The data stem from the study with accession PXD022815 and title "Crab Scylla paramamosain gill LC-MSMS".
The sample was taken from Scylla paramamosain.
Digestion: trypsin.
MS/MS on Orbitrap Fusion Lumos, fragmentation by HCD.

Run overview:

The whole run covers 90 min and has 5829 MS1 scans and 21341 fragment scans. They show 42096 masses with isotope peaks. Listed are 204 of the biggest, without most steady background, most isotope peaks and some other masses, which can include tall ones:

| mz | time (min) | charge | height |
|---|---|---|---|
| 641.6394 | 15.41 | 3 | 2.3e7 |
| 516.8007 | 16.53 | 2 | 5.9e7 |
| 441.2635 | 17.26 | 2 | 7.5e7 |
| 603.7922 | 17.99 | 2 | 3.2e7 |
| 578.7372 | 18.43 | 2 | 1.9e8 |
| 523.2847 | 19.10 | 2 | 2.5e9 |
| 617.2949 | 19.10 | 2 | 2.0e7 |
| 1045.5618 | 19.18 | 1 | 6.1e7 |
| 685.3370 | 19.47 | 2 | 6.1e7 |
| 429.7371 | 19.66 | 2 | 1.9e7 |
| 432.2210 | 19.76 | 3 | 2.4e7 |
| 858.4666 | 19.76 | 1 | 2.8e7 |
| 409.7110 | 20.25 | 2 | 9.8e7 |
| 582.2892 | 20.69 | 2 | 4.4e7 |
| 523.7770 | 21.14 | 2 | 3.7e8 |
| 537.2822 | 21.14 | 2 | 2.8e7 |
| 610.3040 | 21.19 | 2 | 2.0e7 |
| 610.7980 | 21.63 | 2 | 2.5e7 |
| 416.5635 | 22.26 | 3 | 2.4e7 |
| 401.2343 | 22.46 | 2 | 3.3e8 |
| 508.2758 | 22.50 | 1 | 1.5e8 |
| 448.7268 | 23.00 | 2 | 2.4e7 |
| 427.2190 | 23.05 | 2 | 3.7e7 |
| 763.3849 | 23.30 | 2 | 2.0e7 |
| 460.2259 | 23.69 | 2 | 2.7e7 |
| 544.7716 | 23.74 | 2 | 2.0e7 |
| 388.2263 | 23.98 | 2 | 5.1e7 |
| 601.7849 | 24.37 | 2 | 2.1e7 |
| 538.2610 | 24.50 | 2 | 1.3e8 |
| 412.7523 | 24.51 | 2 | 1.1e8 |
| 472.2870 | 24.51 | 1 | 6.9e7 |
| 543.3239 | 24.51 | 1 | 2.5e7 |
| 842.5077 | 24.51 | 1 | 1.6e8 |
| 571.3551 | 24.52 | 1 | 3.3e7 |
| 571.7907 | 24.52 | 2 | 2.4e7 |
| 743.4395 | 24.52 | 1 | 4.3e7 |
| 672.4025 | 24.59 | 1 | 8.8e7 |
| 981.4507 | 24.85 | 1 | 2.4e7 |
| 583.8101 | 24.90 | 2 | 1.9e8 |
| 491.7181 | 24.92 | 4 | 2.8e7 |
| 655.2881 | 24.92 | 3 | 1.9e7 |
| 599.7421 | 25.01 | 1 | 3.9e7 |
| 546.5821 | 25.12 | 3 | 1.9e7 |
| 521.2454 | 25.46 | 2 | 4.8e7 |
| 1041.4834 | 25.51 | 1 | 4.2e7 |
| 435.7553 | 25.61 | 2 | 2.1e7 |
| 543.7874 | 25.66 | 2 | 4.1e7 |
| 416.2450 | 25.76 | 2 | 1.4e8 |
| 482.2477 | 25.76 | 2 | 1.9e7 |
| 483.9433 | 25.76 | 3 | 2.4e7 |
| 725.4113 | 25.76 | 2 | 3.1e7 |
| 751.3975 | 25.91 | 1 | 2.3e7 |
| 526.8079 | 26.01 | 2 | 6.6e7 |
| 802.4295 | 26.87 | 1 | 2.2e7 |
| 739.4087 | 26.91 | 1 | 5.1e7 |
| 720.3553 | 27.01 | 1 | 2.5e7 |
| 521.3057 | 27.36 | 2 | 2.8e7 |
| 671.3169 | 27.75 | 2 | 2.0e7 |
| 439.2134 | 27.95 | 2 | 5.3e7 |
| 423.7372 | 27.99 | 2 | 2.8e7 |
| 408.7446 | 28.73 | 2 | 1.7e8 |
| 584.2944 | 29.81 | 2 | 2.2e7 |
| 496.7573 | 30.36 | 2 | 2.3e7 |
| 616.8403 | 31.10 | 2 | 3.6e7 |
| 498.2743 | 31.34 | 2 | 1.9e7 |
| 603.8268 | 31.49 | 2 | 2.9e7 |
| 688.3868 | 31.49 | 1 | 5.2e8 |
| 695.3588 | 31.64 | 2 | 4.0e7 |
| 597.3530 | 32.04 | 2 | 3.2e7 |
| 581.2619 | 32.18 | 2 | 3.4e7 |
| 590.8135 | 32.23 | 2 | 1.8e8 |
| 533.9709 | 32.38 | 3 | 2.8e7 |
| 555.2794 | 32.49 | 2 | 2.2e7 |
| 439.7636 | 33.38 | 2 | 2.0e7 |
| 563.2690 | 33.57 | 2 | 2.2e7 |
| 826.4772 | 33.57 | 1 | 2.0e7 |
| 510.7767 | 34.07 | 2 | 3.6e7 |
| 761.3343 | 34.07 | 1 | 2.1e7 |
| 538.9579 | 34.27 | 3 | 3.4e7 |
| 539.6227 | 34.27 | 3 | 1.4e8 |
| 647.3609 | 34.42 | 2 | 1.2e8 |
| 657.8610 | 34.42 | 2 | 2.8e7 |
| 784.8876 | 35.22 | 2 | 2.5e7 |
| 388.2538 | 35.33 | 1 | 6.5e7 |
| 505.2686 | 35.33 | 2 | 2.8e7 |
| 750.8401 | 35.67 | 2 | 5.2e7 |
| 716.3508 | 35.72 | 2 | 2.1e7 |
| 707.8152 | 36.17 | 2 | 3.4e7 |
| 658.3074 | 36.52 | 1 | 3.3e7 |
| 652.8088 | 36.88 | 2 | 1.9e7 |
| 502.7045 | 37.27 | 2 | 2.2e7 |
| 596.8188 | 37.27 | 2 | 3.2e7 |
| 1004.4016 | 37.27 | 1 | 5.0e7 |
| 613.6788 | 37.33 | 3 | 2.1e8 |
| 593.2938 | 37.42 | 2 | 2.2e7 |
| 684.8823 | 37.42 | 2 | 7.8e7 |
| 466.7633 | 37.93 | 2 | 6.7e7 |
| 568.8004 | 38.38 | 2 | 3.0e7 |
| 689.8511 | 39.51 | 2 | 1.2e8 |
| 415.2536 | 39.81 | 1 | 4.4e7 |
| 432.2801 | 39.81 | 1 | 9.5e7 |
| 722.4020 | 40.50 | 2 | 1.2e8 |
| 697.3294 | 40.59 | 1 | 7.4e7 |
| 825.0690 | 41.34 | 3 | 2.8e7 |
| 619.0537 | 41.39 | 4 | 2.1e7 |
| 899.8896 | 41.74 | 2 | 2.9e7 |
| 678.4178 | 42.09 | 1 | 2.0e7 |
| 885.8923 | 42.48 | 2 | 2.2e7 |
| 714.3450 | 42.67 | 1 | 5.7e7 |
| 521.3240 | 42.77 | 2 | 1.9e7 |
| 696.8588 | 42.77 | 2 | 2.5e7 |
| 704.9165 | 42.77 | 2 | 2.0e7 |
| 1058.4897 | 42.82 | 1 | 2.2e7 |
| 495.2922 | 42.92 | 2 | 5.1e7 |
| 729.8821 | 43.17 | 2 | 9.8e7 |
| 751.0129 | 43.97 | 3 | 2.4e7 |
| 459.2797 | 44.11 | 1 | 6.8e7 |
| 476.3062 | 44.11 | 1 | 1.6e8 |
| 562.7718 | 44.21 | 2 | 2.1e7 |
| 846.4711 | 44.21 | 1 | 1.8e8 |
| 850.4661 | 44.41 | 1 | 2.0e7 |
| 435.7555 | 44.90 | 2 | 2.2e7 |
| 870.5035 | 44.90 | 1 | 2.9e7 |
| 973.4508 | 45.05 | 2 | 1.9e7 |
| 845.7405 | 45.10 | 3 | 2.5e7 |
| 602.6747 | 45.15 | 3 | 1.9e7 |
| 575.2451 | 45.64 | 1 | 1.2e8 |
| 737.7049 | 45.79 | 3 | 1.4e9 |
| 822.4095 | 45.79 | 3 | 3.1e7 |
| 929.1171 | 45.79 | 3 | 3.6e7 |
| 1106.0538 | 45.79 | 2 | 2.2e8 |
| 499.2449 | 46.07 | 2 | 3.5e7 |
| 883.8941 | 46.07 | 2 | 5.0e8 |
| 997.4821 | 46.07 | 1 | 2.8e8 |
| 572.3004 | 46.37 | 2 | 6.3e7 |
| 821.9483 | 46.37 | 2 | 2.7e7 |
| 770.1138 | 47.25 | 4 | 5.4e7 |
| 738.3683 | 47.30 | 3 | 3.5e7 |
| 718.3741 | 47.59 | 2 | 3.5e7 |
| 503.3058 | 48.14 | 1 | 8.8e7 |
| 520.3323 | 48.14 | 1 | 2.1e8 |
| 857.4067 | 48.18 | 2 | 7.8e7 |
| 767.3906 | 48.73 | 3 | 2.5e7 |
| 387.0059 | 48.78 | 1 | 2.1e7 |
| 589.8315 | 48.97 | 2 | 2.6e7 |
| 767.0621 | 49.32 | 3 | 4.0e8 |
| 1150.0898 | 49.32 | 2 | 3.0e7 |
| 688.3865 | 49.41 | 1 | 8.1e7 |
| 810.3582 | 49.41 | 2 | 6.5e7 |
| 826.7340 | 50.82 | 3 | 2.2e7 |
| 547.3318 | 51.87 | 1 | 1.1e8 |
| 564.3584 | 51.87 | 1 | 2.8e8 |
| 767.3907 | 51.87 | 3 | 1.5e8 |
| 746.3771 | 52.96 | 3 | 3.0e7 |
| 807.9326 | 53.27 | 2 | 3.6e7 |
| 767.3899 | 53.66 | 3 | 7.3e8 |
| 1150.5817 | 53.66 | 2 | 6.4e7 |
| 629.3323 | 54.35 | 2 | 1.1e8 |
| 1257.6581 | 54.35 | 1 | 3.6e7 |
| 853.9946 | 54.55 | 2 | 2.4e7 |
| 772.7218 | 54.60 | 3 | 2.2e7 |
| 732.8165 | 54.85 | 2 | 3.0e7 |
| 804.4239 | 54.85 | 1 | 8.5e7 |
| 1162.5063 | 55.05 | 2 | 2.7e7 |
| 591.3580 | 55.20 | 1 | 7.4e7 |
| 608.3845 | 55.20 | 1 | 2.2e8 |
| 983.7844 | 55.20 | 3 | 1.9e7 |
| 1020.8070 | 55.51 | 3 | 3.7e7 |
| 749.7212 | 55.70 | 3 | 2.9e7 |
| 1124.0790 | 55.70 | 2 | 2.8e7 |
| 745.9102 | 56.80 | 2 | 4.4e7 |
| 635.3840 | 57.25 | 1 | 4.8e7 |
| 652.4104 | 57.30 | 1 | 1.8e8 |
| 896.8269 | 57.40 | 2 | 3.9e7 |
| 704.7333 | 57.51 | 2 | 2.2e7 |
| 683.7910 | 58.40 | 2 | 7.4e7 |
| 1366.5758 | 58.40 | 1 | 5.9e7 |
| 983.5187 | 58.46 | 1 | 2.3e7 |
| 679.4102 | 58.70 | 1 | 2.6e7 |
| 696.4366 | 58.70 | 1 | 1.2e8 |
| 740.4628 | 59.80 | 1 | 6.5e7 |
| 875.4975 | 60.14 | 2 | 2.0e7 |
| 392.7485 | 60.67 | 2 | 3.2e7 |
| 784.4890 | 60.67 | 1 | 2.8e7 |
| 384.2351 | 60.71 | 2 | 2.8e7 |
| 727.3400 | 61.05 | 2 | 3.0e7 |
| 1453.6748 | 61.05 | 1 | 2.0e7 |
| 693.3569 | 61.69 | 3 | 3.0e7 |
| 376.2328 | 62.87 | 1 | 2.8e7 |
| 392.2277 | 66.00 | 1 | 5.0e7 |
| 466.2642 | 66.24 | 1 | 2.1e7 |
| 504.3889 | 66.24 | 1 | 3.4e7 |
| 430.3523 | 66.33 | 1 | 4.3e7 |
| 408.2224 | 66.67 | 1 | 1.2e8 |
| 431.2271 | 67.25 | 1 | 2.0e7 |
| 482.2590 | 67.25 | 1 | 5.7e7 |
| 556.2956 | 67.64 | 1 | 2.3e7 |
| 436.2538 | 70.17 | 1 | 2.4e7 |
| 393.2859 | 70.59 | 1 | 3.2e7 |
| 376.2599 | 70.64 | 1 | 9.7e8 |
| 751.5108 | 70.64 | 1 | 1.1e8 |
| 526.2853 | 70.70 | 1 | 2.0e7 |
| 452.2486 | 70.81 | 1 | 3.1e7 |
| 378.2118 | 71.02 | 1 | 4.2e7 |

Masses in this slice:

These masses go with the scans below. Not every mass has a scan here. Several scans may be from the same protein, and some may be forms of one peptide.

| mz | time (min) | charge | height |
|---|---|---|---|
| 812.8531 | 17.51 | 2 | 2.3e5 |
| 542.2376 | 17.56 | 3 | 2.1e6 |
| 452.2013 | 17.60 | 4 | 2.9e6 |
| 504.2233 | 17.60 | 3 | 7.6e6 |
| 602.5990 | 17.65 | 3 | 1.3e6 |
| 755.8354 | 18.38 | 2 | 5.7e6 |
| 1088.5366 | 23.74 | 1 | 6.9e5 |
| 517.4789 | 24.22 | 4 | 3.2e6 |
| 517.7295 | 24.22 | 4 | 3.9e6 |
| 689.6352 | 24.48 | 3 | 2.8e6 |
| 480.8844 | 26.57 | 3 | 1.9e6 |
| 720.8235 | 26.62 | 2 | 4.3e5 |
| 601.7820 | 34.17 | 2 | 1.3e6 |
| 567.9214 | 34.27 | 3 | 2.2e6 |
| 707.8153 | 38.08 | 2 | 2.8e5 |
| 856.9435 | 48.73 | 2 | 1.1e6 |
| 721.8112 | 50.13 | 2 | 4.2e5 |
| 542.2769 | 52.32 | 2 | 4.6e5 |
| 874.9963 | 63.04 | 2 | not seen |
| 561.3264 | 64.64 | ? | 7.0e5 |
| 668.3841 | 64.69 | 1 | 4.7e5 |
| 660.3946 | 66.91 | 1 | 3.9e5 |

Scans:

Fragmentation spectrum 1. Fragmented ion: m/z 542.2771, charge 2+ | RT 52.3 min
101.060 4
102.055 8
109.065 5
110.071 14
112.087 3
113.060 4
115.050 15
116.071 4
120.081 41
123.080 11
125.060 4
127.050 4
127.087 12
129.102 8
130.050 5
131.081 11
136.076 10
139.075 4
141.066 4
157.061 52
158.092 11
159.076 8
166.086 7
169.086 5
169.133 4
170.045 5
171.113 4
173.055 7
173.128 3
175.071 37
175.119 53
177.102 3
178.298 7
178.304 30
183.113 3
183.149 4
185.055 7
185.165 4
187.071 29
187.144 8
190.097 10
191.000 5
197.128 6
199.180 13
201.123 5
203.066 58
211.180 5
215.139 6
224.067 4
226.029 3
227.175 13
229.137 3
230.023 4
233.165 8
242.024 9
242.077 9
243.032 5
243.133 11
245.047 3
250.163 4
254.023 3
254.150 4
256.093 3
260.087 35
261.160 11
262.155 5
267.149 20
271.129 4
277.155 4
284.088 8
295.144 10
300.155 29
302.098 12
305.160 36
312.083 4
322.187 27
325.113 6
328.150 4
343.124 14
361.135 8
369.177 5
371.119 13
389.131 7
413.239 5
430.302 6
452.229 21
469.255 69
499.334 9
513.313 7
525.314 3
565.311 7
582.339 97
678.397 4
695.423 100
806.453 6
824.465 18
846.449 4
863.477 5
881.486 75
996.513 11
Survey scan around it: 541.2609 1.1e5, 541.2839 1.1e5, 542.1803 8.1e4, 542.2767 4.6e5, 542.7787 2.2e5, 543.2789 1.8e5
Annotation: 175.119 y1 | 322.187 y2 | 469.255 y3 | 582.339 y4 | 695.423 y5 | 824.465 y6 | 881.486 y7 | 996.513 y8 | 203.066 b2 | 260.087 b3 | 389.131 b4 | 158.092 y1-NH3 | 305.160 y2-NH3 | 452.229 y3-NH3 | 565.311 y4-NH3 | 678.397 y5-NH3 | 806.453 y6-H2O | 863.477 y7-H2O | 185.055 b2-H2O | 242.077 b3-H2O | 371.119 b4-H2O | 175.071 a2 | 361.135 a4 | 159.076 internal GE-CO | 173.055 internal DG | 187.071 internal GE | 199.180 internal LL-CO | 215.139 internal EL-CO | 227.175 internal LL | 233.165 internal LF-CO | 243.133 internal EL | 261.160 internal LF | 267.149 internal FF-CO | 284.088 internal DGE-H2O | 295.144 internal FF | 300.155 internal GEL | 302.098 internal DGE | 413.239 internal GELL | 102.055 immonium E | 112.087 immonium R-NH3 | 120.081 immonium F
Call: SDGELLFFR
Match confidence: confident, 99%
From: PUA domain-containing protein (O3P69_006718, A0AAW0U0K2)

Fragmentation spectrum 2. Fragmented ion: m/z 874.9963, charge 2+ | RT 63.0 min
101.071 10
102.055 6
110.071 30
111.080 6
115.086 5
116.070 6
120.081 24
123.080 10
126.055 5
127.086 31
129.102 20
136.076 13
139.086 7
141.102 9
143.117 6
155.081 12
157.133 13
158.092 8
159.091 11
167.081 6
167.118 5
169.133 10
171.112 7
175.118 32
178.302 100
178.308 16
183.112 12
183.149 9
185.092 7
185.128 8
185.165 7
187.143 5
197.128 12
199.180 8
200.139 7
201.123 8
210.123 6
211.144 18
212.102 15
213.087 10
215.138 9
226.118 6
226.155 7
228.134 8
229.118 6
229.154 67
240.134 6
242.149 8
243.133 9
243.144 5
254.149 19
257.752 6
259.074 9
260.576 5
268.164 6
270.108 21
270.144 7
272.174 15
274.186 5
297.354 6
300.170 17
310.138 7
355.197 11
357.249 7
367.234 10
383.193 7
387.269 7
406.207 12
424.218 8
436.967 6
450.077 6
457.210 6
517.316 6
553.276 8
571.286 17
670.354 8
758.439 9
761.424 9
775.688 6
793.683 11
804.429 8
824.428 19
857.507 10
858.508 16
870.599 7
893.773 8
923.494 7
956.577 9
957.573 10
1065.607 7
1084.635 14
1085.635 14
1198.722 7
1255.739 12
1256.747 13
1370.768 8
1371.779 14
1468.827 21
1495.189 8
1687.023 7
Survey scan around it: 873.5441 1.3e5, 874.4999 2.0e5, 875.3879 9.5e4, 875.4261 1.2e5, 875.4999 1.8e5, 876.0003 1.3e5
Annotation: 175.118 y1 | 274.186 y2 | 387.269 y3 | 758.439 y6 | 857.507 y7 | 956.577 y8 | 185.128 b2 | 158.092 y1-NH3 | 167.118 b2-H2O | 157.133 a2 | 102.055 immonium E | 957.573 y8 13C
Call: ALPPDGIQ[Deamidated]VVLEELVR
Match confidence: likely, 70%
Other contenders: ALPPDGIQVVLEELVR isolated at M+1, unlikely, 10%; something else, unlikely, 20%
The extra dalton could be deamidation or an isotope peak.
From: Vacuolar protein-sorting-associated protein 25 (O3P69_019216, A0AAW0SVA8), if the peptide is right

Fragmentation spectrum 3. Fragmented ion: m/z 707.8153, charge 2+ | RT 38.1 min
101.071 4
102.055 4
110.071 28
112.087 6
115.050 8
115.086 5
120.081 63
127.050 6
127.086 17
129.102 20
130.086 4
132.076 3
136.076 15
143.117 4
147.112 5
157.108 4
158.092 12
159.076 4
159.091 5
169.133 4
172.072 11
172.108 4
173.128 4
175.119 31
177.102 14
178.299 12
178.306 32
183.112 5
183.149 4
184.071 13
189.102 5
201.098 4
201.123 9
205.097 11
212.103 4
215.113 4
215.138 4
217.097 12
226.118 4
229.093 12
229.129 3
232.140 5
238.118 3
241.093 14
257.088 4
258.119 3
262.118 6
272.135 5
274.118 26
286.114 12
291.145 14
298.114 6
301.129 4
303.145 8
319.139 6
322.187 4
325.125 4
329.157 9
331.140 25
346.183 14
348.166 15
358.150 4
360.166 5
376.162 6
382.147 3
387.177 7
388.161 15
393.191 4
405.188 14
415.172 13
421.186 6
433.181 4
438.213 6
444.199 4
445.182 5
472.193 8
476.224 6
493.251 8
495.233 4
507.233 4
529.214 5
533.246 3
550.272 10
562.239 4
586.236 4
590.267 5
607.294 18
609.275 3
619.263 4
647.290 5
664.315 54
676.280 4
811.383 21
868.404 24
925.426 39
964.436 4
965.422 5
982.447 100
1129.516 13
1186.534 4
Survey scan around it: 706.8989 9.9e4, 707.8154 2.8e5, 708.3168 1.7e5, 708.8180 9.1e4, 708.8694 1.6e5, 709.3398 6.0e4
Annotation: 175.119 y1 | 232.140 y2 | 346.183 y4 | 493.251 y5 | 550.272 y6 | 607.294 y7 | 664.315 y8 | 811.383 y9 | 868.404 y10 | 925.426 y11 | 982.447 y12 | 1129.516 y13 | 1186.534 y14 | 115.050 b2 | 172.072 b3 | 229.093 b4 | 286.114 b5 | 433.181 b6 | 157.108 y1-H2O | 158.092 y1-NH3 | 215.113 y2-NH3 | 272.135 y3-NH3 | 329.157 y4-NH3 | 476.224 y5-NH3 | 533.246 y6-NH3 | 590.267 y7-NH3 | 647.290 y8-NH3 | 965.422 y12-NH3 | 415.172 b6-H2O | 472.193 b7-H2O | 529.214 b8-H2O | 586.236 b9-H2O | 201.098 a4 | 258.119 a5 | 405.188 a6 | 177.102 internal GF-CO | 205.097 internal GF | 262.118 internal GGF | 319.139 internal GGGF | 112.087 immonium R-NH3 | 120.081 immonium F
Call: GGGGGFGGGFGGGFGGGR
Match confidence: confident, 99%
From: Uncharacterized protein (O3P69_006056, A0AAW0U7Y3)

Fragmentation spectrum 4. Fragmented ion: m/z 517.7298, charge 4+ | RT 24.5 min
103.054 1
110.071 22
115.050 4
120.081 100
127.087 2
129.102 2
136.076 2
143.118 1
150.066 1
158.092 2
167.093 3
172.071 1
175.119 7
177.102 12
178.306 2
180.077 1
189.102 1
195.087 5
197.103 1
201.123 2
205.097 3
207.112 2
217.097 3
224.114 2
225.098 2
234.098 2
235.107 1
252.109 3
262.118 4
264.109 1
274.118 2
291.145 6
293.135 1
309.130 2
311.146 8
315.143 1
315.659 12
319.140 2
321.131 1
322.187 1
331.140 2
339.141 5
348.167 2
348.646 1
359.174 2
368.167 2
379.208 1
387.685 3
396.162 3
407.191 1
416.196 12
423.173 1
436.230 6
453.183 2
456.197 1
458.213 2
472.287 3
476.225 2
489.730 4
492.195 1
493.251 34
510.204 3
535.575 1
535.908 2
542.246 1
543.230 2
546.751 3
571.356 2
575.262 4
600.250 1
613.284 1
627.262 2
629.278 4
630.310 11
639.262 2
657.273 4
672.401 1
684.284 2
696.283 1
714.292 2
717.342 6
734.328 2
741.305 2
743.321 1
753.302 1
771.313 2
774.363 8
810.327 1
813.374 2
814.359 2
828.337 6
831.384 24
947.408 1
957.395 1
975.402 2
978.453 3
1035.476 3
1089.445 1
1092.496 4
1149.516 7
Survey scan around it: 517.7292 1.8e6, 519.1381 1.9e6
Annotation: 175.119 y1 | 322.187 y2 | 379.208 y3 | 436.230 y4 | 493.251 y5 | 630.310 y6 | 315.659 y6^2+ | 717.342 y7 | 359.174 y7^2+ | 774.363 y8 | 387.685 y8^2+ | 831.384 y9 | 416.196 y9^2+ | 978.453 y10 | 489.730 y10^2+ | 1035.476 y11 | 1092.496 y12 | 546.751 y12^2+ | 1149.516 y13 | 575.262 y13^2+ | 734.328 y17^2+ | 535.575 y18^3+ | 115.050 b2 | 262.118 b3 | 600.250 b7 | 657.273 b8 | 714.292 b9 | 771.313 b10 | 975.402 b12 | 1089.445 b14 | 158.092 y1-NH3 | 476.225 y5-NH3 | 613.284 y6-NH3 | 813.374 y9-H2O | 814.359 y9-NH3 | 407.191 y9-H2O^2+ | 331.140 b4-H2O | 639.262 b8-H2O | 696.283 b9-H2O | 348.646 b9-H2O^2+ | 753.302 b10-H2O | 957.395 b12-H2O | 629.278 a8 | 743.321 a10 | 947.408 a12 | 167.093 internal GH-CO | 172.071 internal GGG | 177.102 internal GF-CO | 195.087 internal GH | 197.103 internal SH-CO | 205.097 internal GF | 207.112 internal FS-CO | 217.097 internal FS-H2O | 225.098 internal SH | 235.107 internal FS | 252.109 internal GGH | 309.130 internal GGHG | 319.140 internal GGGF | 339.141 internal SGGH | 110.071 immonium H | 120.081 immonium F | 535.908 y18^3+ 13C
Call: GGFSGGHGGGFGGGFGGSHGGGFR isolated at M+1
Match confidence: confident, 99%
From: Uncharacterized protein (O3P69_006056, A0AAW0U7Y3)

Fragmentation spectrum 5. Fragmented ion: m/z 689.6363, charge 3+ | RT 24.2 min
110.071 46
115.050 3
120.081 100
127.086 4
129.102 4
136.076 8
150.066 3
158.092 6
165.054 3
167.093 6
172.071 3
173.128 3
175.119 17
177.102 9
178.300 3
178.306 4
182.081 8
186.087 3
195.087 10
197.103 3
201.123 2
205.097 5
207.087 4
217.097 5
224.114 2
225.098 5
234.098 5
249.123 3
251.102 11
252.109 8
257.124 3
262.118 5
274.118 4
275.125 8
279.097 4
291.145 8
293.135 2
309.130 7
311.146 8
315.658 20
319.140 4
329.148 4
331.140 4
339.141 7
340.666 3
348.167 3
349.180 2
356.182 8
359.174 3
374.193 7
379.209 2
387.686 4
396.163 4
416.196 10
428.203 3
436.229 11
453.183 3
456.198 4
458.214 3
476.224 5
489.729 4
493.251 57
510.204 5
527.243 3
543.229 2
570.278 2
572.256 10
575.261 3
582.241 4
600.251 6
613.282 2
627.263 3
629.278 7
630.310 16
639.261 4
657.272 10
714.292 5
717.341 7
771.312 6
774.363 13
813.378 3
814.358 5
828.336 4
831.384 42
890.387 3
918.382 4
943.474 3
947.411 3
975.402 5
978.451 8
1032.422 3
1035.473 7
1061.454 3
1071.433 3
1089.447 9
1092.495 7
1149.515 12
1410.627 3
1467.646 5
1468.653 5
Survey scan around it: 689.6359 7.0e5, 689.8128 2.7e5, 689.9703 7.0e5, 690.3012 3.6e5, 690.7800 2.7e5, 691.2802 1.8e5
Annotation: 175.119 y1 | 379.209 y3 | 436.229 y4 | 493.251 y5 | 630.310 y6 | 315.658 y6^2+ | 717.341 y7 | 359.174 y7^2+ | 774.363 y8 | 387.686 y8^2+ | 831.384 y9 | 416.196 y9^2+ | 978.451 y10 | 489.729 y10^2+ | 1035.473 y11 | 1092.495 y12 | 1149.515 y13 | 575.261 y13^2+ | 1410.627 y16 | 1467.646 y17 | 115.050 b2 | 262.118 b3 | 600.251 b7 | 657.272 b8 | 714.292 b9 | 771.312 b10 | 918.382 b11 | 975.402 b12 | 1032.422 b13 | 1089.447 b14 | 158.092 y1-NH3 | 476.224 y5-NH3 | 613.282 y6-NH3 | 813.378 y9-H2O | 814.358 y9-NH3 | 331.140 b4-H2O | 582.241 b7-H2O | 639.261 b8-H2O | 1071.433 b14-H2O | 572.256 a7 | 629.278 a8 | 890.387 a11 | 947.411 a12 | 1061.454 a14 | 167.093 internal GH-CO | 172.071 internal GGG | 177.102 internal GF-CO | 195.087 internal GH | 197.103 internal SH-CO | 205.097 internal GF | 207.087 internal SH-H2O | 225.098 internal SH | 252.109 internal GGH | 309.130 internal GGHG | 319.140 internal GGGF | 339.141 internal SGGH | 110.071 immonium H | 120.081 immonium F | 1468.653 y17 13C
Call: GGFSGGHGGGFGGGFGGSHGGGFR
Match confidence: confident, 99%
From: Uncharacterized protein (O3P69_006056, A0AAW0U7Y3)

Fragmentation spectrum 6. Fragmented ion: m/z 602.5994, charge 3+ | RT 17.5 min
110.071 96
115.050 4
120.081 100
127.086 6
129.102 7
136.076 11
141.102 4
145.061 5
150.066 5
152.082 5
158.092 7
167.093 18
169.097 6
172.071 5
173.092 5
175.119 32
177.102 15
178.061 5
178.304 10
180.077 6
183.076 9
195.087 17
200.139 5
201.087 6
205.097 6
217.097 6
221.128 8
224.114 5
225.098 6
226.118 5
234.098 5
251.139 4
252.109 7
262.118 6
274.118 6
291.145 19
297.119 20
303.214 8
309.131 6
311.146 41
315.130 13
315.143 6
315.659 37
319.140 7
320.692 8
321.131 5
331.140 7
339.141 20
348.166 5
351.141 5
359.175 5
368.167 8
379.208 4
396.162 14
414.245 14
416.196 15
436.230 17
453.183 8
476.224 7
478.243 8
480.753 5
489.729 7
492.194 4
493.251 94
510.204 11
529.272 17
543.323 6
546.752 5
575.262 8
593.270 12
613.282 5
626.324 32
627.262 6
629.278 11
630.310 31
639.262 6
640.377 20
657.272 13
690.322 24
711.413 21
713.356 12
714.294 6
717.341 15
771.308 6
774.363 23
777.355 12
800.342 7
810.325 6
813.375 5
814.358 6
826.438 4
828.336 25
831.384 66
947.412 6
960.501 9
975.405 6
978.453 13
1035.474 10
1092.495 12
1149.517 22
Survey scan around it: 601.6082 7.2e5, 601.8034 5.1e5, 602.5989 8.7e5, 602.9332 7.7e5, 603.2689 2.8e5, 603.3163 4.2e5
Relative to scan 5, this peptide measures about 261.11 Da lighter. Recurring here: scan 5's y9, y9^2+, y10, y10^2+, y11, y12, y13 and y13^2+. Shifted by that mass: scan 5's b7 to 339.141 (b4 here), b8 to 396.162 (b5 here), b9 to 453.183 (b6 here), b10 to 510.204 (b7 here), b11 to 657.272 (b8 here).
Annotation: 175.119 y1 | 379.208 y3 | 436.230 y4 | 493.251 y5 | 630.310 y6 | 315.659 y6^2+ | 717.341 y7 | 359.175 y7^2+ | 774.363 y8 | 831.384 y9 | 416.196 y9^2+ | 978.453 y10 | 489.729 y10^2+ | 1035.474 y11 | 1092.495 y12 | 546.752 y12^2+ | 1149.517 y13 | 575.262 y13^2+ | 145.061 b2 | 339.141 b4 | 396.162 b5 | 453.183 b6 | 510.204 b7 | 657.272 b8 | 714.294 b9 | 771.308 b10 | 828.336 b11 | 975.405 b12 | 158.092 y1-NH3 | 476.224 y5-NH3 | 613.282 y6-NH3 | 813.375 y9-H2O | 814.358 y9-NH3 | 321.131 b4-H2O | 492.194 b7-H2O | 639.262 b8-H2O | 810.325 b11-H2O | 311.146 a4 | 368.167 a5 | 629.278 a8 | 800.342 a11 | 947.412 a12 | 115.050 internal GG | 167.093 internal GH-CO | 172.071 internal GGG | 177.102 internal GF-CO | 195.087 internal GH | 205.097 internal GF | 225.098 internal SH | 252.109 internal GGH | 262.118 internal GGF | 309.131 internal GGHG | 319.140 internal GGGF | 110.071 immonium H | 120.081 immonium F
Call: SGGHGGGFGGGFGGSHGGGFR
Match confidence: confident, 99%
From: Uncharacterized protein (O3P69_006056, A0AAW0U7Y3)

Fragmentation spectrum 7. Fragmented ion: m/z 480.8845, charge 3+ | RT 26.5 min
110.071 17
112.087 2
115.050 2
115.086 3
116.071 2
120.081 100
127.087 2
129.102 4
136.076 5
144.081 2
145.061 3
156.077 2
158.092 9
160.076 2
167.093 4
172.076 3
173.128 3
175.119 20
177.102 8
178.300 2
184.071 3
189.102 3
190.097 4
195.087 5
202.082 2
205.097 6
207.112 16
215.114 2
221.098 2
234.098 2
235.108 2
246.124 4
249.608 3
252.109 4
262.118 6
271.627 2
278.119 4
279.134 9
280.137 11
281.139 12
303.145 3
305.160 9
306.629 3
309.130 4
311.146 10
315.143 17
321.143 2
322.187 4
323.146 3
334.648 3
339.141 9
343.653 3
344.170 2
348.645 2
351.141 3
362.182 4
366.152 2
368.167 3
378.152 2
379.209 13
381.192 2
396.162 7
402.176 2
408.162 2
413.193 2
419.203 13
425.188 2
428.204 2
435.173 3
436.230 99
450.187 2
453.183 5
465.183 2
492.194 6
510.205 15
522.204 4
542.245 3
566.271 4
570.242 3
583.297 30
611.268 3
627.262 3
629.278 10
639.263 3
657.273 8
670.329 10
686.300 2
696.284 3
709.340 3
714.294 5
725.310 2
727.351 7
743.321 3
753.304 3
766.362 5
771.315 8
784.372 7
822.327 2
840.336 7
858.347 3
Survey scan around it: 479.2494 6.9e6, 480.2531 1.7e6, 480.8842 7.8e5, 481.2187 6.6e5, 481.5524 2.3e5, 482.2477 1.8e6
Annotation: 175.119 y1 | 322.187 y2 | 379.209 y3 | 436.230 y4 | 583.297 y5 | 670.329 y6 | 727.351 y7 | 784.372 y8 | 145.061 b2 | 202.082 b3 | 339.141 b4 | 396.162 b5 | 453.183 b6 | 510.205 b7 | 657.273 b8 | 714.294 b9 | 771.315 b10 | 858.347 b11 | 158.092 y1-NH3 | 305.160 y2-NH3 | 362.182 y3-NH3 | 419.203 y4-NH3 | 566.271 y5-NH3 | 709.340 y7-H2O | 766.362 y8-H2O | 184.071 b3-H2O | 378.152 b5-H2O | 435.173 b6-H2O | 492.194 b7-H2O | 639.263 b8-H2O | 696.284 b9-H2O | 348.645 b9-H2O^2+ | 753.304 b10-H2O | 840.336 b11-H2O | 311.146 a4 | 368.167 a5 | 425.188 a6 | 629.278 a8 | 686.300 a9 | 743.321 a10 | 115.050 internal GG | 167.093 internal GH-CO | 177.102 internal GF-CO | 195.087 internal GH | 205.097 internal GF | 207.112 internal SF-CO | 235.108 internal SF | 252.109 internal GGH | 262.118 internal GGF | 309.130 internal GGHG | 110.071 immonium H | 112.087 immonium R-NH3 | 120.081 immonium F
Call: SGGHGGGFGGSFGGFR
Match confidence: confident, 99%
From: Uncharacterized protein (O3P69_006056, A0AAW0U7Y3)

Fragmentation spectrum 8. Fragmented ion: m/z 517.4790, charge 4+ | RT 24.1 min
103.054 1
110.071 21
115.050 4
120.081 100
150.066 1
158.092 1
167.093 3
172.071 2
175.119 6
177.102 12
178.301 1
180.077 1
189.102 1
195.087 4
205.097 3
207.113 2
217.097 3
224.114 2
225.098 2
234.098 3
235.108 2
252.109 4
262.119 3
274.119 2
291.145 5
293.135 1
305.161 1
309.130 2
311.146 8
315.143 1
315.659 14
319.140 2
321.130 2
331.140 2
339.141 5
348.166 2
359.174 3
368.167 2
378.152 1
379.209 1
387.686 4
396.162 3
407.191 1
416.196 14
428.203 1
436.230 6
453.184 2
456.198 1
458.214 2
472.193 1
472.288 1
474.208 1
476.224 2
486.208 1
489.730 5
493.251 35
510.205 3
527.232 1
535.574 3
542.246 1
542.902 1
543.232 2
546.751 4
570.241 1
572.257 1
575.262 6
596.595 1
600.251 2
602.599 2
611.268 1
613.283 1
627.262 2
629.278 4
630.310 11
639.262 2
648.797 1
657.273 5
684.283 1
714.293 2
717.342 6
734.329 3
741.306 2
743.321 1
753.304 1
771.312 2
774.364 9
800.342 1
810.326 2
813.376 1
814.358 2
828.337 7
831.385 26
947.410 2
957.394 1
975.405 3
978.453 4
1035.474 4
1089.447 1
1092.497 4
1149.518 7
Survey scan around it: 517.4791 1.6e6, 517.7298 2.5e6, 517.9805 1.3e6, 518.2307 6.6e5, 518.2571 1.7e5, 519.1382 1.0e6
Same neutral mass as scan 5, in a different charge state and at about the same time. Recurring here: scan 5's y9, y9^2+, y10, y10^2+, y11, y12, y13 and y13^2+.
Annotation: 175.119 y1 | 379.209 y3 | 436.230 y4 | 493.251 y5 | 630.310 y6 | 315.659 y6^2+ | 717.342 y7 | 359.174 y7^2+ | 774.364 y8 | 387.686 y8^2+ | 831.385 y9 | 416.196 y9^2+ | 978.453 y10 | 489.730 y10^2+ | 1035.474 y11 | 1092.497 y12 | 546.751 y12^2+ | 1149.518 y13 | 575.262 y13^2+ | 648.797 y14^2+ | 734.329 y17^2+ | 535.574 y18^3+ | 602.599 y21^3+ | 115.050 b2 | 262.119 b3 | 600.251 b7 | 657.273 b8 | 714.293 b9 | 771.312 b10 | 975.405 b12 | 1089.447 b14 | 158.092 y1-NH3 | 305.161 y2-NH3 | 476.224 y5-NH3 | 613.283 y6-NH3 | 813.376 y9-H2O | 814.358 y9-NH3 | 407.191 y9-H2O^2+ | 331.140 b4-H2O | 639.262 b8-H2O | 753.304 b10-H2O | 957.394 b12-H2O | 572.257 a7 | 629.278 a8 | 743.321 a10 | 947.410 a12 | 167.093 internal GH-CO | 172.071 internal GGG | 177.102 internal GF-CO | 195.087 internal GH | 205.097 internal GF | 207.113 internal FS-CO | 217.097 internal FS-H2O | 225.098 internal SH | 235.108 internal FS | 252.109 internal GGH | 309.130 internal GGHG | 319.140 internal GGGF | 339.141 internal SGGH | 110.071 immonium H | 120.081 immonium F
Call: GGFSGGHGGGFGGGFGGSHGGGFR
Match confidence: confident, 99%
From: Uncharacterized protein (O3P69_006056, A0AAW0U7Y3)

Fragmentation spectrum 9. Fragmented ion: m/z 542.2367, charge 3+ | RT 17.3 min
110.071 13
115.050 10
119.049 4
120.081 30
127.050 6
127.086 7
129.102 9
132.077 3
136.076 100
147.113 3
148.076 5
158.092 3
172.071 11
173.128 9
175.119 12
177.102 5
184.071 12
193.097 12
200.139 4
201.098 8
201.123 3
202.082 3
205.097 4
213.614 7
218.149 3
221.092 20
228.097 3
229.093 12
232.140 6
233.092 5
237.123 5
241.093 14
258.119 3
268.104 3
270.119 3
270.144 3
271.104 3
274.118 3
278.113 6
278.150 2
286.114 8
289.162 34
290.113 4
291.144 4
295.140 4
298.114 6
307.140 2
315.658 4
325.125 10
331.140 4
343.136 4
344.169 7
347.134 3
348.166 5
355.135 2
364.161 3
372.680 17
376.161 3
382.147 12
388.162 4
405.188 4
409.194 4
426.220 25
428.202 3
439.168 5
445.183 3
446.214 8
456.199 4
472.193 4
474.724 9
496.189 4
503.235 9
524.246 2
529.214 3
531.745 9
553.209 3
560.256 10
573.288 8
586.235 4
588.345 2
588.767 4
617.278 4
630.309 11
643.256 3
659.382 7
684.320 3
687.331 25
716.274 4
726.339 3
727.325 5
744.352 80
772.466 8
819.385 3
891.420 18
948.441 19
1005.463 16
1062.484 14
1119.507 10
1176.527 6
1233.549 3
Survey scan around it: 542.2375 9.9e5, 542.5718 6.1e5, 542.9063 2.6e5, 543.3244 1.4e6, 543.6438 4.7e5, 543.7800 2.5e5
Annotation: 289.162 y3 | 687.331 y7 | 344.169 y7^2+ | 744.352 y8 | 372.680 y8^2+ | 1005.463 y11 | 503.235 y11^2+ | 1062.484 y12 | 531.745 y12^2+ | 1119.507 y13 | 560.256 y13^2+ | 1176.527 y14 | 588.767 y14^2+ | 1233.549 y15 | 617.278 y15^2+ | 221.092 b2 | 278.113 b3 | 115.050 y2-H2O | 727.325 y8-NH3 | 193.097 a2 | 172.071 internal GGG | 177.102 internal GF-CO | 205.097 internal GF | 229.093 internal GGGG | 110.071 immonium H | 120.081 immonium F | 136.076 immonium Y
Call: YGGGGGGGGFGGGFHGGRGG
Match confidence: probable, 85%
Other contenders: YGGGGGGGGGFGGFHGGRGG, unlikely, 10%
Two adjacent residues could be the other way round.
From: Uncharacterized protein (O3P69_006056, A0AAW0U7Y3)

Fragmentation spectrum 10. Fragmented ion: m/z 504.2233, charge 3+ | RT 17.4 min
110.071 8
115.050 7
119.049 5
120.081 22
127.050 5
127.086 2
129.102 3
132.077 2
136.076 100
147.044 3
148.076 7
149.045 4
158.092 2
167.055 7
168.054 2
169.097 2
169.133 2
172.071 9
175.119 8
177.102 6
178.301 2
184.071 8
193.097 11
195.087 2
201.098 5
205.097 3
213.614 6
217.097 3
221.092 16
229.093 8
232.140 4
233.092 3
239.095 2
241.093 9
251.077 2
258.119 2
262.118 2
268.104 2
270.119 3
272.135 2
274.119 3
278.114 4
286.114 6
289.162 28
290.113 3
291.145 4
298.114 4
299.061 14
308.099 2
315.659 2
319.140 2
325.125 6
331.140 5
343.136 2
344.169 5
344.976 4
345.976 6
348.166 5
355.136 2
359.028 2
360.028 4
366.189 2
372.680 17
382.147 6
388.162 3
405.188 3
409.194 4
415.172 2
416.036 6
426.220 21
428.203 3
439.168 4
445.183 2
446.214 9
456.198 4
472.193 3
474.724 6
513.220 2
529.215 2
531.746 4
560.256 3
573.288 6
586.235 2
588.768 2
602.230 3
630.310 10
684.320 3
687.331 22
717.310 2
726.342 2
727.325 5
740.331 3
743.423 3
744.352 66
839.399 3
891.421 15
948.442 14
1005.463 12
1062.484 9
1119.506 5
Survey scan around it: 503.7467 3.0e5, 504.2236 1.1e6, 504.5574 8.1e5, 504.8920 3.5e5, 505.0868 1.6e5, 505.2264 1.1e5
Compared with scan 9, this peptide measures about 114.04 Da lighter. Shared peaks include scan 9's b2 and b3. Shifted by that mass, divided by the ion's charge: that scan's y3 to 175.119 (y1 here), y7 to 573.288 (y5 here), y8 to 630.310 (y6 here), y8^2+ to 315.659 (y6^2+ here), y11 to 891.421 (y9 here).
Annotation: 175.119 y1 | 232.140 y2 | 289.162 y3 | 426.220 y4 | 213.614 y4^2+ | 573.288 y5 | 630.310 y6 | 315.659 y6^2+ | 687.331 y7 | 344.169 y7^2+ | 744.352 y8 | 372.680 y8^2+ | 891.421 y9 | 446.214 y9^2+ | 948.442 y10 | 474.724 y10^2+ | 1005.463 y11 | 1062.484 y12 | 531.746 y12^2+ | 1119.506 y13 | 560.256 y13^2+ | 588.768 y14^2+ | 221.092 b2 | 278.114 b3 | 158.092 y1-NH3 | 272.135 y3-NH3 | 409.194 y4-NH3 | 727.325 y8-NH3 | 602.230 b9-H2O | 193.097 a2 | 115.050 internal GG | 172.071 internal GGG | 177.102 internal GF-CO | 195.087 internal HG | 205.097 internal GF | 229.093 internal GGGG | 262.118 internal GGF | 319.140 internal GGGF | 110.071 immonium H | 120.081 immonium F | 136.076 immonium Y
Call: YGGGGGGGGFGGGFHGGR
Match confidence: confident, 99%
From: Uncharacterized protein (O3P69_006056, A0AAW0U7Y3)

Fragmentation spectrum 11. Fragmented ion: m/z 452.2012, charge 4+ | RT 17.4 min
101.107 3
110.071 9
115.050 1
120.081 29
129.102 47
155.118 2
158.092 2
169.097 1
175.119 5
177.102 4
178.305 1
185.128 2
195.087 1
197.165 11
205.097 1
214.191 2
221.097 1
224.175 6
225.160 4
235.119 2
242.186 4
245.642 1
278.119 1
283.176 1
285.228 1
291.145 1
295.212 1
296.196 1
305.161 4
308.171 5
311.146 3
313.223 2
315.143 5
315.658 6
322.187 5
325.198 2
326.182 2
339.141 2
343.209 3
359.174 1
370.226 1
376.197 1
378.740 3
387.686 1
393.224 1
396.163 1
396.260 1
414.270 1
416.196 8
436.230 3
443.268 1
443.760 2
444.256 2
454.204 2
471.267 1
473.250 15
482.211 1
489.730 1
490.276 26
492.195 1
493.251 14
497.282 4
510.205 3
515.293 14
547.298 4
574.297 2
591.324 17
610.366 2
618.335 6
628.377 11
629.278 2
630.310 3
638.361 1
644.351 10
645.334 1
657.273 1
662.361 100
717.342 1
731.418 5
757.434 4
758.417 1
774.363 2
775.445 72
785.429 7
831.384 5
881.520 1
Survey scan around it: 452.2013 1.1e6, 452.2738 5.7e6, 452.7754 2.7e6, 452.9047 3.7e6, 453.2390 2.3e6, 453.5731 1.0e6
Same neutral mass as scan 6, in a different charge state and at about the same time. The peaks in common include scan 6's y6, y6^2+, y7, y7^2+, y8, y9, y9^2+ and y10^2+.
Annotation: 175.119 y1 | 322.187 y2 | 436.230 y4 | 493.251 y5 | 630.310 y6 | 315.658 y6^2+ | 717.342 y7 | 359.174 y7^2+ | 774.363 y8 | 387.686 y8^2+ | 831.384 y9 | 416.196 y9^2+ | 489.730 y10^2+ | 339.141 b4 | 396.163 b5 | 510.205 b7 | 657.273 b8 | 158.092 y1-NH3 | 305.161 y2-NH3 | 492.195 b7-H2O | 311.146 a4 | 482.211 a7 | 629.278 a8 | 110.071 immonium H | 120.081 immonium F
Call: SGGHGGGFGGGFGGSHGGGFR
Match confidence: confident, 99%
From: Uncharacterized protein (O3P69_006056, A0AAW0U7Y3)

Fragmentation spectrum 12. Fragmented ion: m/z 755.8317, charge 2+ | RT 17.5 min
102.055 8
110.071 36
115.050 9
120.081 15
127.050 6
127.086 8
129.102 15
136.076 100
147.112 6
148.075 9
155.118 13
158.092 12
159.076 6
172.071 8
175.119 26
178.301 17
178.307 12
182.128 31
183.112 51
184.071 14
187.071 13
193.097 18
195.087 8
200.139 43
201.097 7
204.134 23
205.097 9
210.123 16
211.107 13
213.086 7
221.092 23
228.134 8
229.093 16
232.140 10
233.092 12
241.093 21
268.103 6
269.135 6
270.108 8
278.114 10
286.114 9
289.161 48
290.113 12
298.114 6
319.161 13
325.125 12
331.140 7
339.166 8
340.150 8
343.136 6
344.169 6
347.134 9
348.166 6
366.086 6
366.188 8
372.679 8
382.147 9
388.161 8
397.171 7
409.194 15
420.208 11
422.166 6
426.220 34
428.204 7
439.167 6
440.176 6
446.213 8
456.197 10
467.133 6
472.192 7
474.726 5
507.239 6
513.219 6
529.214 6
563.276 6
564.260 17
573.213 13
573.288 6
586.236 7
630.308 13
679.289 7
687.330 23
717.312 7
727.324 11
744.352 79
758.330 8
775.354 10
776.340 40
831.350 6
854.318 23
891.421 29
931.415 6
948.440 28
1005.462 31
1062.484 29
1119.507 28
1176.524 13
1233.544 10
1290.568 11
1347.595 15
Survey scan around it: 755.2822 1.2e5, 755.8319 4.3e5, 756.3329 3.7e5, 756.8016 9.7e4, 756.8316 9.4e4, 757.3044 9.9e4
The same neutral mass as scan 10, in a different charge state and at about the same time. Shared peaks include that scan's y8, y9, y9^2+, y10, y10^2+, y11, y12 and y13.
Annotation: 175.119 y1 | 232.140 y2 | 289.161 y3 | 426.220 y4 | 573.288 y5 | 630.308 y6 | 687.330 y7 | 744.352 y8 | 891.421 y9 | 446.213 y9^2+ | 948.440 y10 | 474.726 y10^2+ | 1005.462 y11 | 1062.484 y12 | 1119.507 y13 | 1176.524 y14 | 1233.544 y15 | 1290.568 y16 | 1347.595 y17 | 221.092 b2 | 278.114 b3 | 158.092 y1-NH3 | 409.194 y4-NH3 | 727.324 y8-NH3 | 931.415 y10-NH3 | 193.097 a2 | 115.050 internal GG | 172.071 internal GGG | 195.087 internal HG | 205.097 internal GF | 229.093 internal GGGG | 110.071 immonium H | 120.081 immonium F | 136.076 immonium Y
Call: YGGGGGGGGFGGGFHGGR
Match confidence: confident, 99%
From: Uncharacterized protein (O3P69_006056, A0AAW0U7Y3)

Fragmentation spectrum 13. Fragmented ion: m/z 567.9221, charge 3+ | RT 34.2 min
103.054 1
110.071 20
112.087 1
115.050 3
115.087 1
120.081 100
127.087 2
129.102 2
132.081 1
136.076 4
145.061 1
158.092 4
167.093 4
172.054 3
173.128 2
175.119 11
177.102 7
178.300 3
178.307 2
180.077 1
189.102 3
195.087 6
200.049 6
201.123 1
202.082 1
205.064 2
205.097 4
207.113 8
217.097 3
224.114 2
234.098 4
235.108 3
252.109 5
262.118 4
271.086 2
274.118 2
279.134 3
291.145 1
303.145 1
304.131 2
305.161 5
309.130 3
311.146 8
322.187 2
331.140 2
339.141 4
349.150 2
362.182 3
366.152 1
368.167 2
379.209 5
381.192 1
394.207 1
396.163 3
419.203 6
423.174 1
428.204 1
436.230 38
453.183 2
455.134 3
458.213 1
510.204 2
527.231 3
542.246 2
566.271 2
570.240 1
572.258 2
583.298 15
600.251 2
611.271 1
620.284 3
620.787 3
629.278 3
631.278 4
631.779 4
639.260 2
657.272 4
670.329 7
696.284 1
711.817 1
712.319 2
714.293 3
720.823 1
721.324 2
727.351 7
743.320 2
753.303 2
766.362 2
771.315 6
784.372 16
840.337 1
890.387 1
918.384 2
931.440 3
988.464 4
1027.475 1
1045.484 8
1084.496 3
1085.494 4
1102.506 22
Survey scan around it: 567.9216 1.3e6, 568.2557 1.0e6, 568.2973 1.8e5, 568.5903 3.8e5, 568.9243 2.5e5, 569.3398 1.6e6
Against scan 7, the neutral mass is about 261.11 Da heavier. The peaks in common include scan 7's y1, y2, y3, y4, y5, y6, y7 and y8. Shifted by that mass: scan 7's b4 to 600.251 (b7 here), b5 to 657.272 (b8 here), b6 to 714.293 (b9 here), b7 to 771.315 (b10 here), b8 to 918.384 (b11 here).
Annotation: 175.119 y1 | 322.187 y2 | 379.209 y3 | 436.230 y4 | 583.298 y5 | 670.329 y6 | 727.351 y7 | 784.372 y8 | 931.440 y9 | 988.464 y10 | 1045.484 y11 | 1102.506 y12 | 620.284 y13^2+ | 720.823 y16^2+ | 115.050 b2 | 262.118 b3 | 349.150 b4 | 600.251 b7 | 657.272 b8 | 714.293 b9 | 771.315 b10 | 918.384 b11 | 158.092 y1-NH3 | 305.161 y2-NH3 | 362.182 y3-NH3 | 419.203 y4-NH3 | 566.271 y5-NH3 | 766.362 y8-H2O | 1027.475 y11-H2O | 1084.496 y12-H2O | 711.817 y16-H2O^2+ | 331.140 b4-H2O | 639.260 b8-H2O | 696.284 b9-H2O | 753.303 b10-H2O | 572.258 a7 | 629.278 a8 | 743.320 a10 | 890.387 a11 | 145.061 internal SG | 167.093 internal GH-CO | 177.102 internal GF-CO | 195.087 internal GH | 202.082 internal SGG | 205.097 internal GF | 207.113 internal FS-CO | 217.097 internal FS-H2O | 235.108 internal FS | 252.109 internal GGH | 309.130 internal GGHG | 339.141 internal SGGH | 110.071 immonium H | 112.087 immonium R-NH3 | 120.081 immonium F | 620.787 y13^2+ 13C | 712.319 y16-H2O^2+ 13C | 721.324 y16^2+ 13C | 1085.494 y12-H2O 13C
Call: GGFSGGHGGGFGGSFGGFR
Match confidence: confident, 99%
From: Uncharacterized protein (O3P69_006056, A0AAW0U7Y3)

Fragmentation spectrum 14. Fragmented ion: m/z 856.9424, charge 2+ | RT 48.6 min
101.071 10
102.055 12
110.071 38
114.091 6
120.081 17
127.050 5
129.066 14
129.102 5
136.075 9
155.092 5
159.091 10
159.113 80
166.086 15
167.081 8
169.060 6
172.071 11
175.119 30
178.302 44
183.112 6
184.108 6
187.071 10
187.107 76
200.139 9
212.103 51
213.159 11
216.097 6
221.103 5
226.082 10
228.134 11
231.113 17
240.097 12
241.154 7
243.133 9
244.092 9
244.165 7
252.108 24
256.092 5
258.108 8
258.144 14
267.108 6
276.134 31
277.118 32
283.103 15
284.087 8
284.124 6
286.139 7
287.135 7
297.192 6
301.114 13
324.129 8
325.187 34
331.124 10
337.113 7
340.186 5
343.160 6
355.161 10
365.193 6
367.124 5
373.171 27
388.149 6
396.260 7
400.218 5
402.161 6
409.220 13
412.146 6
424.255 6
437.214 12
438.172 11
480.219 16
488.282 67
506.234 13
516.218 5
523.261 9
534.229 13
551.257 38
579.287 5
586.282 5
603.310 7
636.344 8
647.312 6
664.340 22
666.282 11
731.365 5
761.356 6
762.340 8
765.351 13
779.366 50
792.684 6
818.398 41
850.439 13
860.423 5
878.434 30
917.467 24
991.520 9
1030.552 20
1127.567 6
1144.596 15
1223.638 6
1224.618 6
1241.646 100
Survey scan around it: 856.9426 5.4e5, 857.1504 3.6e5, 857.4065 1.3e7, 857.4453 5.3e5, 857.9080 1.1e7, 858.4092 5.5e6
Annotation: 175.119 y1 | 488.282 y4 | 603.310 y5 | 731.365 y6 | 818.398 y7 | 917.467 y8 | 1030.552 y9 | 1144.596 y10 | 1241.646 y11 | 187.107 b2 | 258.144 b3 | 373.171 b4 | 287.135 y2-NH3 | 400.218 y3-NH3 | 586.282 y5-NH3 | 1127.567 y10-NH3 | 1223.638 y11-H2O | 1224.618 y11-NH3 | 355.161 b4-H2O | 159.113 a2 | 286.139 internal VAD | 325.187 internal PNL | 331.124 internal SQD | 402.161 internal SQDA | 424.255 internal VPNL | 101.071 immonium Q | 102.055 immonium E
Call: SVADVPNLVSQDALER
Match confidence: confident, 99%
From: Uncharacterized protein (O3P69_016923, A0AAW0TWB0)

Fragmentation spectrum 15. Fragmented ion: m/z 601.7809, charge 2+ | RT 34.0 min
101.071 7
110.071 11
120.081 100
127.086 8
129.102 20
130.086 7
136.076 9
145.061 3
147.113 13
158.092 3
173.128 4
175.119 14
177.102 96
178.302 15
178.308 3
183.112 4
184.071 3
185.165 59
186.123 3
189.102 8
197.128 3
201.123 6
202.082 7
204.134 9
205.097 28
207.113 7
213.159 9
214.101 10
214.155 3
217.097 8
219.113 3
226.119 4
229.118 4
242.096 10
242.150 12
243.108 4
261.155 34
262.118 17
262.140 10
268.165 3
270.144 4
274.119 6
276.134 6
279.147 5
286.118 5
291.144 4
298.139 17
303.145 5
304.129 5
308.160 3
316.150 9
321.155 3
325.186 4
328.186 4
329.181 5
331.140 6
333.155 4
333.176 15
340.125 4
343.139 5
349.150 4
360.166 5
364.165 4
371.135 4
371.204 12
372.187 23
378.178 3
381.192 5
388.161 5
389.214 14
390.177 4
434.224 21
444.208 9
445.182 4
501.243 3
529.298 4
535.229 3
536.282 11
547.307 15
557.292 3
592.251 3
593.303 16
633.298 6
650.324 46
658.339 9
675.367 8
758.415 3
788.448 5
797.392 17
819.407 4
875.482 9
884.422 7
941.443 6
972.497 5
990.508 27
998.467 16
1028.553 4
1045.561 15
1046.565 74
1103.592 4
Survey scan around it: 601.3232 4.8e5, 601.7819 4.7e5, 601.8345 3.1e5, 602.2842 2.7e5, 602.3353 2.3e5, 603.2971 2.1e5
Annotation: 147.113 y1 | 204.134 y2 | 261.155 y3 | 389.214 y4 | 536.282 y5 | 593.303 y6 | 650.324 y7 | 797.392 y8 | 884.422 y9 | 941.443 y10 | 998.467 y11 | 205.097 b2 | 262.118 b3 | 129.102 y1-H2O | 130.086 y1-NH3 | 186.123 y2-H2O | 371.204 y4-H2O | 372.187 y4-NH3 | 633.298 y7-NH3 | 388.161 b5-H2O | 535.229 b6-H2O | 592.251 b7-H2O | 177.102 a2 | 145.061 internal GS | 184.071 internal GGS-H2O | 202.082 internal GGS | 243.108 internal QGG | 276.134 internal FQ | 333.155 internal GFQ | 349.150 internal FGGS | 390.177 internal GGFQ | 101.071 immonium Q | 120.081 immonium F
Call: GFGGSFGGFQGGK
Match confidence: confident, 99%
From: Uncharacterized protein (O3P69_006056, A0AAW0U7Y3)

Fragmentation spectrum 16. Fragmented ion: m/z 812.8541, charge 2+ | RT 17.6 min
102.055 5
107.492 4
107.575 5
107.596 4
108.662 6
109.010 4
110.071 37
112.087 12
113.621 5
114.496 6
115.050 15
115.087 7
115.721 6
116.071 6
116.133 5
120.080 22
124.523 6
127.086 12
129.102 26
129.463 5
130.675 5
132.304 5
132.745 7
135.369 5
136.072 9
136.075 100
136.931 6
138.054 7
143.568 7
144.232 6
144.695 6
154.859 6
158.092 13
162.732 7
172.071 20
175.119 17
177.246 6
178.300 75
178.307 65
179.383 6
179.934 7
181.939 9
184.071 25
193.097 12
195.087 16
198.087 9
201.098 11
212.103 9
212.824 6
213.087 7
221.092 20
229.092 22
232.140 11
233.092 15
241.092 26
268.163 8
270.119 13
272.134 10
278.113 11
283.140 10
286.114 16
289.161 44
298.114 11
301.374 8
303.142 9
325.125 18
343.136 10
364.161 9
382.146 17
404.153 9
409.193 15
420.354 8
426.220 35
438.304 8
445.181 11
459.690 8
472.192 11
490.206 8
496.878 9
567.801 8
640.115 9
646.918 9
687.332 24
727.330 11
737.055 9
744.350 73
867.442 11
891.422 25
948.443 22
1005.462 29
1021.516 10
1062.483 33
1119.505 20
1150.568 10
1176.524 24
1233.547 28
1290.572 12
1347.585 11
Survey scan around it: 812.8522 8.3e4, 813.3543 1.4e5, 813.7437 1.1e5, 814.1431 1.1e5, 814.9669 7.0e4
Same neutral mass as scan 9, in a different charge state and at about the same time. The peaks in common include scan 9's y3, y7, y8, y11, y12, y13, y14 and y15.
Annotation: 289.161 y3 | 687.332 y7 | 744.350 y8 | 1005.462 y11 | 1062.483 y12 | 1119.505 y13 | 1176.524 y14 | 1233.547 y15 | 1290.572 y16 | 1347.585 y17 | 221.092 b2 | 278.113 b3 | 115.050 y2-H2O | 272.134 y3-NH3 | 727.330 y8-NH3 | 193.097 a2 | 172.071 internal GGG | 229.092 internal GGGG | 110.071 immonium H | 112.087 immonium R-NH3 | 120.080 immonium F | 136.075 immonium Y
Call: YGGGGGGGGFGGGFHGGRGG
Match confidence: confident, 98%
From: Uncharacterized protein (O3P69_006056, A0AAW0U7Y3)

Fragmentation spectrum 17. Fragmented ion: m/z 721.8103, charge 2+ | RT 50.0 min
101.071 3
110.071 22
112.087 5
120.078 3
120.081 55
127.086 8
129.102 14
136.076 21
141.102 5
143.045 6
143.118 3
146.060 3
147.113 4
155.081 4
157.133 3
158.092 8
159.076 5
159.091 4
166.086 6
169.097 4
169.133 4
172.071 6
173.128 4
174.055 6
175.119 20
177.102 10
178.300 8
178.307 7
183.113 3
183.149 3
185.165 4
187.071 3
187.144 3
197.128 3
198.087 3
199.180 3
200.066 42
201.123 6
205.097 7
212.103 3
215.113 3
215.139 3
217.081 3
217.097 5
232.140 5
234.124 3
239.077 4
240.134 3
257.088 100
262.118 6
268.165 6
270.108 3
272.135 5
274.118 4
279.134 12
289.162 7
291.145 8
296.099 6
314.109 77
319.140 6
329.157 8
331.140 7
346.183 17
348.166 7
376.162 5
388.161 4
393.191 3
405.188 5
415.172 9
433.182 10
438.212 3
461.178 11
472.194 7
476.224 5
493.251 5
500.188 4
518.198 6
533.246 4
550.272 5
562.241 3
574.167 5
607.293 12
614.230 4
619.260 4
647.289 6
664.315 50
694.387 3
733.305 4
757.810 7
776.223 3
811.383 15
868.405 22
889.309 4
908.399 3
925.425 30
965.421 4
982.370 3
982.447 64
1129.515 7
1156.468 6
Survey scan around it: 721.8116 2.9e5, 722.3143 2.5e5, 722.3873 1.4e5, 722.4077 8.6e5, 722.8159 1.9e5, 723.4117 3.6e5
Against scan 3, this peptide measures about 27.99 Da heavier. Shared peaks include scan 3's y6, y7, y8, y9, y10, y11, y12 and y13. Moved by the same mass: that scan's b2 to 143.045, b3 to 200.066, b4 to 257.088, b5 to 314.109, b6 to 461.178.
Annotation: 175.119 y1 | 232.140 y2 | 289.162 y3 | 346.183 y4 | 493.251 y5 | 550.272 y6 | 607.293 y7 | 664.315 y8 | 811.383 y9 | 868.405 y10 | 925.425 y11 | 982.447 y12 | 1129.515 y13 | 143.045 b2 | 200.066 b3 | 257.088 b4 | 314.109 b5 | 461.178 b6 | 518.198 b7 | 158.092 y1-NH3 | 215.113 y2-NH3 | 272.135 y3-NH3 | 329.157 y4-NH3 | 476.224 y5-NH3 | 533.246 y6-NH3 | 647.289 y8-NH3 | 908.399 y11-NH3 | 965.421 y12-NH3 | 239.077 b4-H2O | 296.099 b5-H2O | 500.188 b7-H2O | 614.230 b9-H2O | 172.071 a3 | 433.182 a6 | 177.102 internal GF-CO | 205.097 internal GF | 262.118 internal GGF | 319.140 internal GGGF | 112.087 immonium R-NH3 | 120.081 immonium F
Call: [Formyl]-GGGGGFGGGFGGGFGGGR
Match confidence: probable, 90%
From: Uncharacterized protein (O3P69_006056, A0AAW0U7Y3)

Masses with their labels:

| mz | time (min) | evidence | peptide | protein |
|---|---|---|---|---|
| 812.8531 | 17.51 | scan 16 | YGGGGGGGGFGGGFHGGRGG | Uncharacterized protein (A0AAW0U7Y3) |
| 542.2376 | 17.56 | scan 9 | YGGGGGGGGFGGGFHGGRGG | Uncharacterized protein (A0AAW0U7Y3) |
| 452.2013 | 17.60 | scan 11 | SGGHGGGFGGGFGGSHGGGFR | Uncharacterized protein (A0AAW0U7Y3) |
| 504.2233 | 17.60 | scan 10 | YGGGGGGGGFGGGFHGGR | Uncharacterized protein (A0AAW0U7Y3) |
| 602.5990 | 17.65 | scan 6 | SGGHGGGFGGGFGGSHGGGFR | Uncharacterized protein (A0AAW0U7Y3) |
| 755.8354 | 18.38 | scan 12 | YGGGGGGGGFGGGFHGGR | Uncharacterized protein (A0AAW0U7Y3) |
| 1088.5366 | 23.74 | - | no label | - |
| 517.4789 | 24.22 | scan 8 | GGFSGGHGGGFGGGFGGSHGGGFR | Uncharacterized protein (A0AAW0U7Y3) |
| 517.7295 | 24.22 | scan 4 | GGFSGGHGGGFGGGFGGSHGGGFR isolated at M+1 | Uncharacterized protein (A0AAW0U7Y3) |
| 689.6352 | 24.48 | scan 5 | GGFSGGHGGGFGGGFGGSHGGGFR | Uncharacterized protein (A0AAW0U7Y3) |
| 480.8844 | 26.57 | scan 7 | SGGHGGGFGGSFGGFR | Uncharacterized protein (A0AAW0U7Y3) |
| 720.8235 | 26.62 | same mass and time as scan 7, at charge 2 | SGGHGGGFGGSFGGFR | Uncharacterized protein (A0AAW0U7Y3) |
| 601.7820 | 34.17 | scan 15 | GFGGSFGGFQGGK | Uncharacterized protein (A0AAW0U7Y3) |
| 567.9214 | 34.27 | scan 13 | GGFSGGHGGGFGGSFGGFR | Uncharacterized protein (A0AAW0U7Y3) |
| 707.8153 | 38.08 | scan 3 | GGGGGFGGGFGGGFGGGR | Uncharacterized protein (A0AAW0U7Y3) |
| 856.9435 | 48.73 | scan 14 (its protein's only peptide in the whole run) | SVADVPNLVSQDALER | Uncharacterized protein (A0AAW0TWB0) (rests on one peptide) |
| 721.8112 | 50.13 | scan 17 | [Formyl]-GGGGGFGGGFGGGFGGGR | Uncharacterized protein (A0AAW0U7Y3) |
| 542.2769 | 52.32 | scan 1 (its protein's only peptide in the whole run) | SDGELLFFR | PUA domain-containing protein (A0AAW0U0K2) (rests on one peptide) |
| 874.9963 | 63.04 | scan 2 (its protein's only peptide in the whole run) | ALPPDGIQ[Deamidated]VVLEELVR (uncertain) | Vacuolar protein-sorting-associated protein 25 (A0AAW0SVA8), if the peptide is right (rests on one peptide) |
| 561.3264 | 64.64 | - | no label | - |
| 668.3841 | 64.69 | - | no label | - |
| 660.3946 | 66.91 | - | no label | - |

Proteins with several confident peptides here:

- Scans 3, 4, 5, 6, 7, 8, 9, 10, 11, 12, 13, 15, 16 and 17: 8 peptides of Uncharacterized protein (O3P69_006056, A0AAW0U7Y3). These scans cover residues 199-218, 307-324, 338-369 and 373-396 of its 402 residues.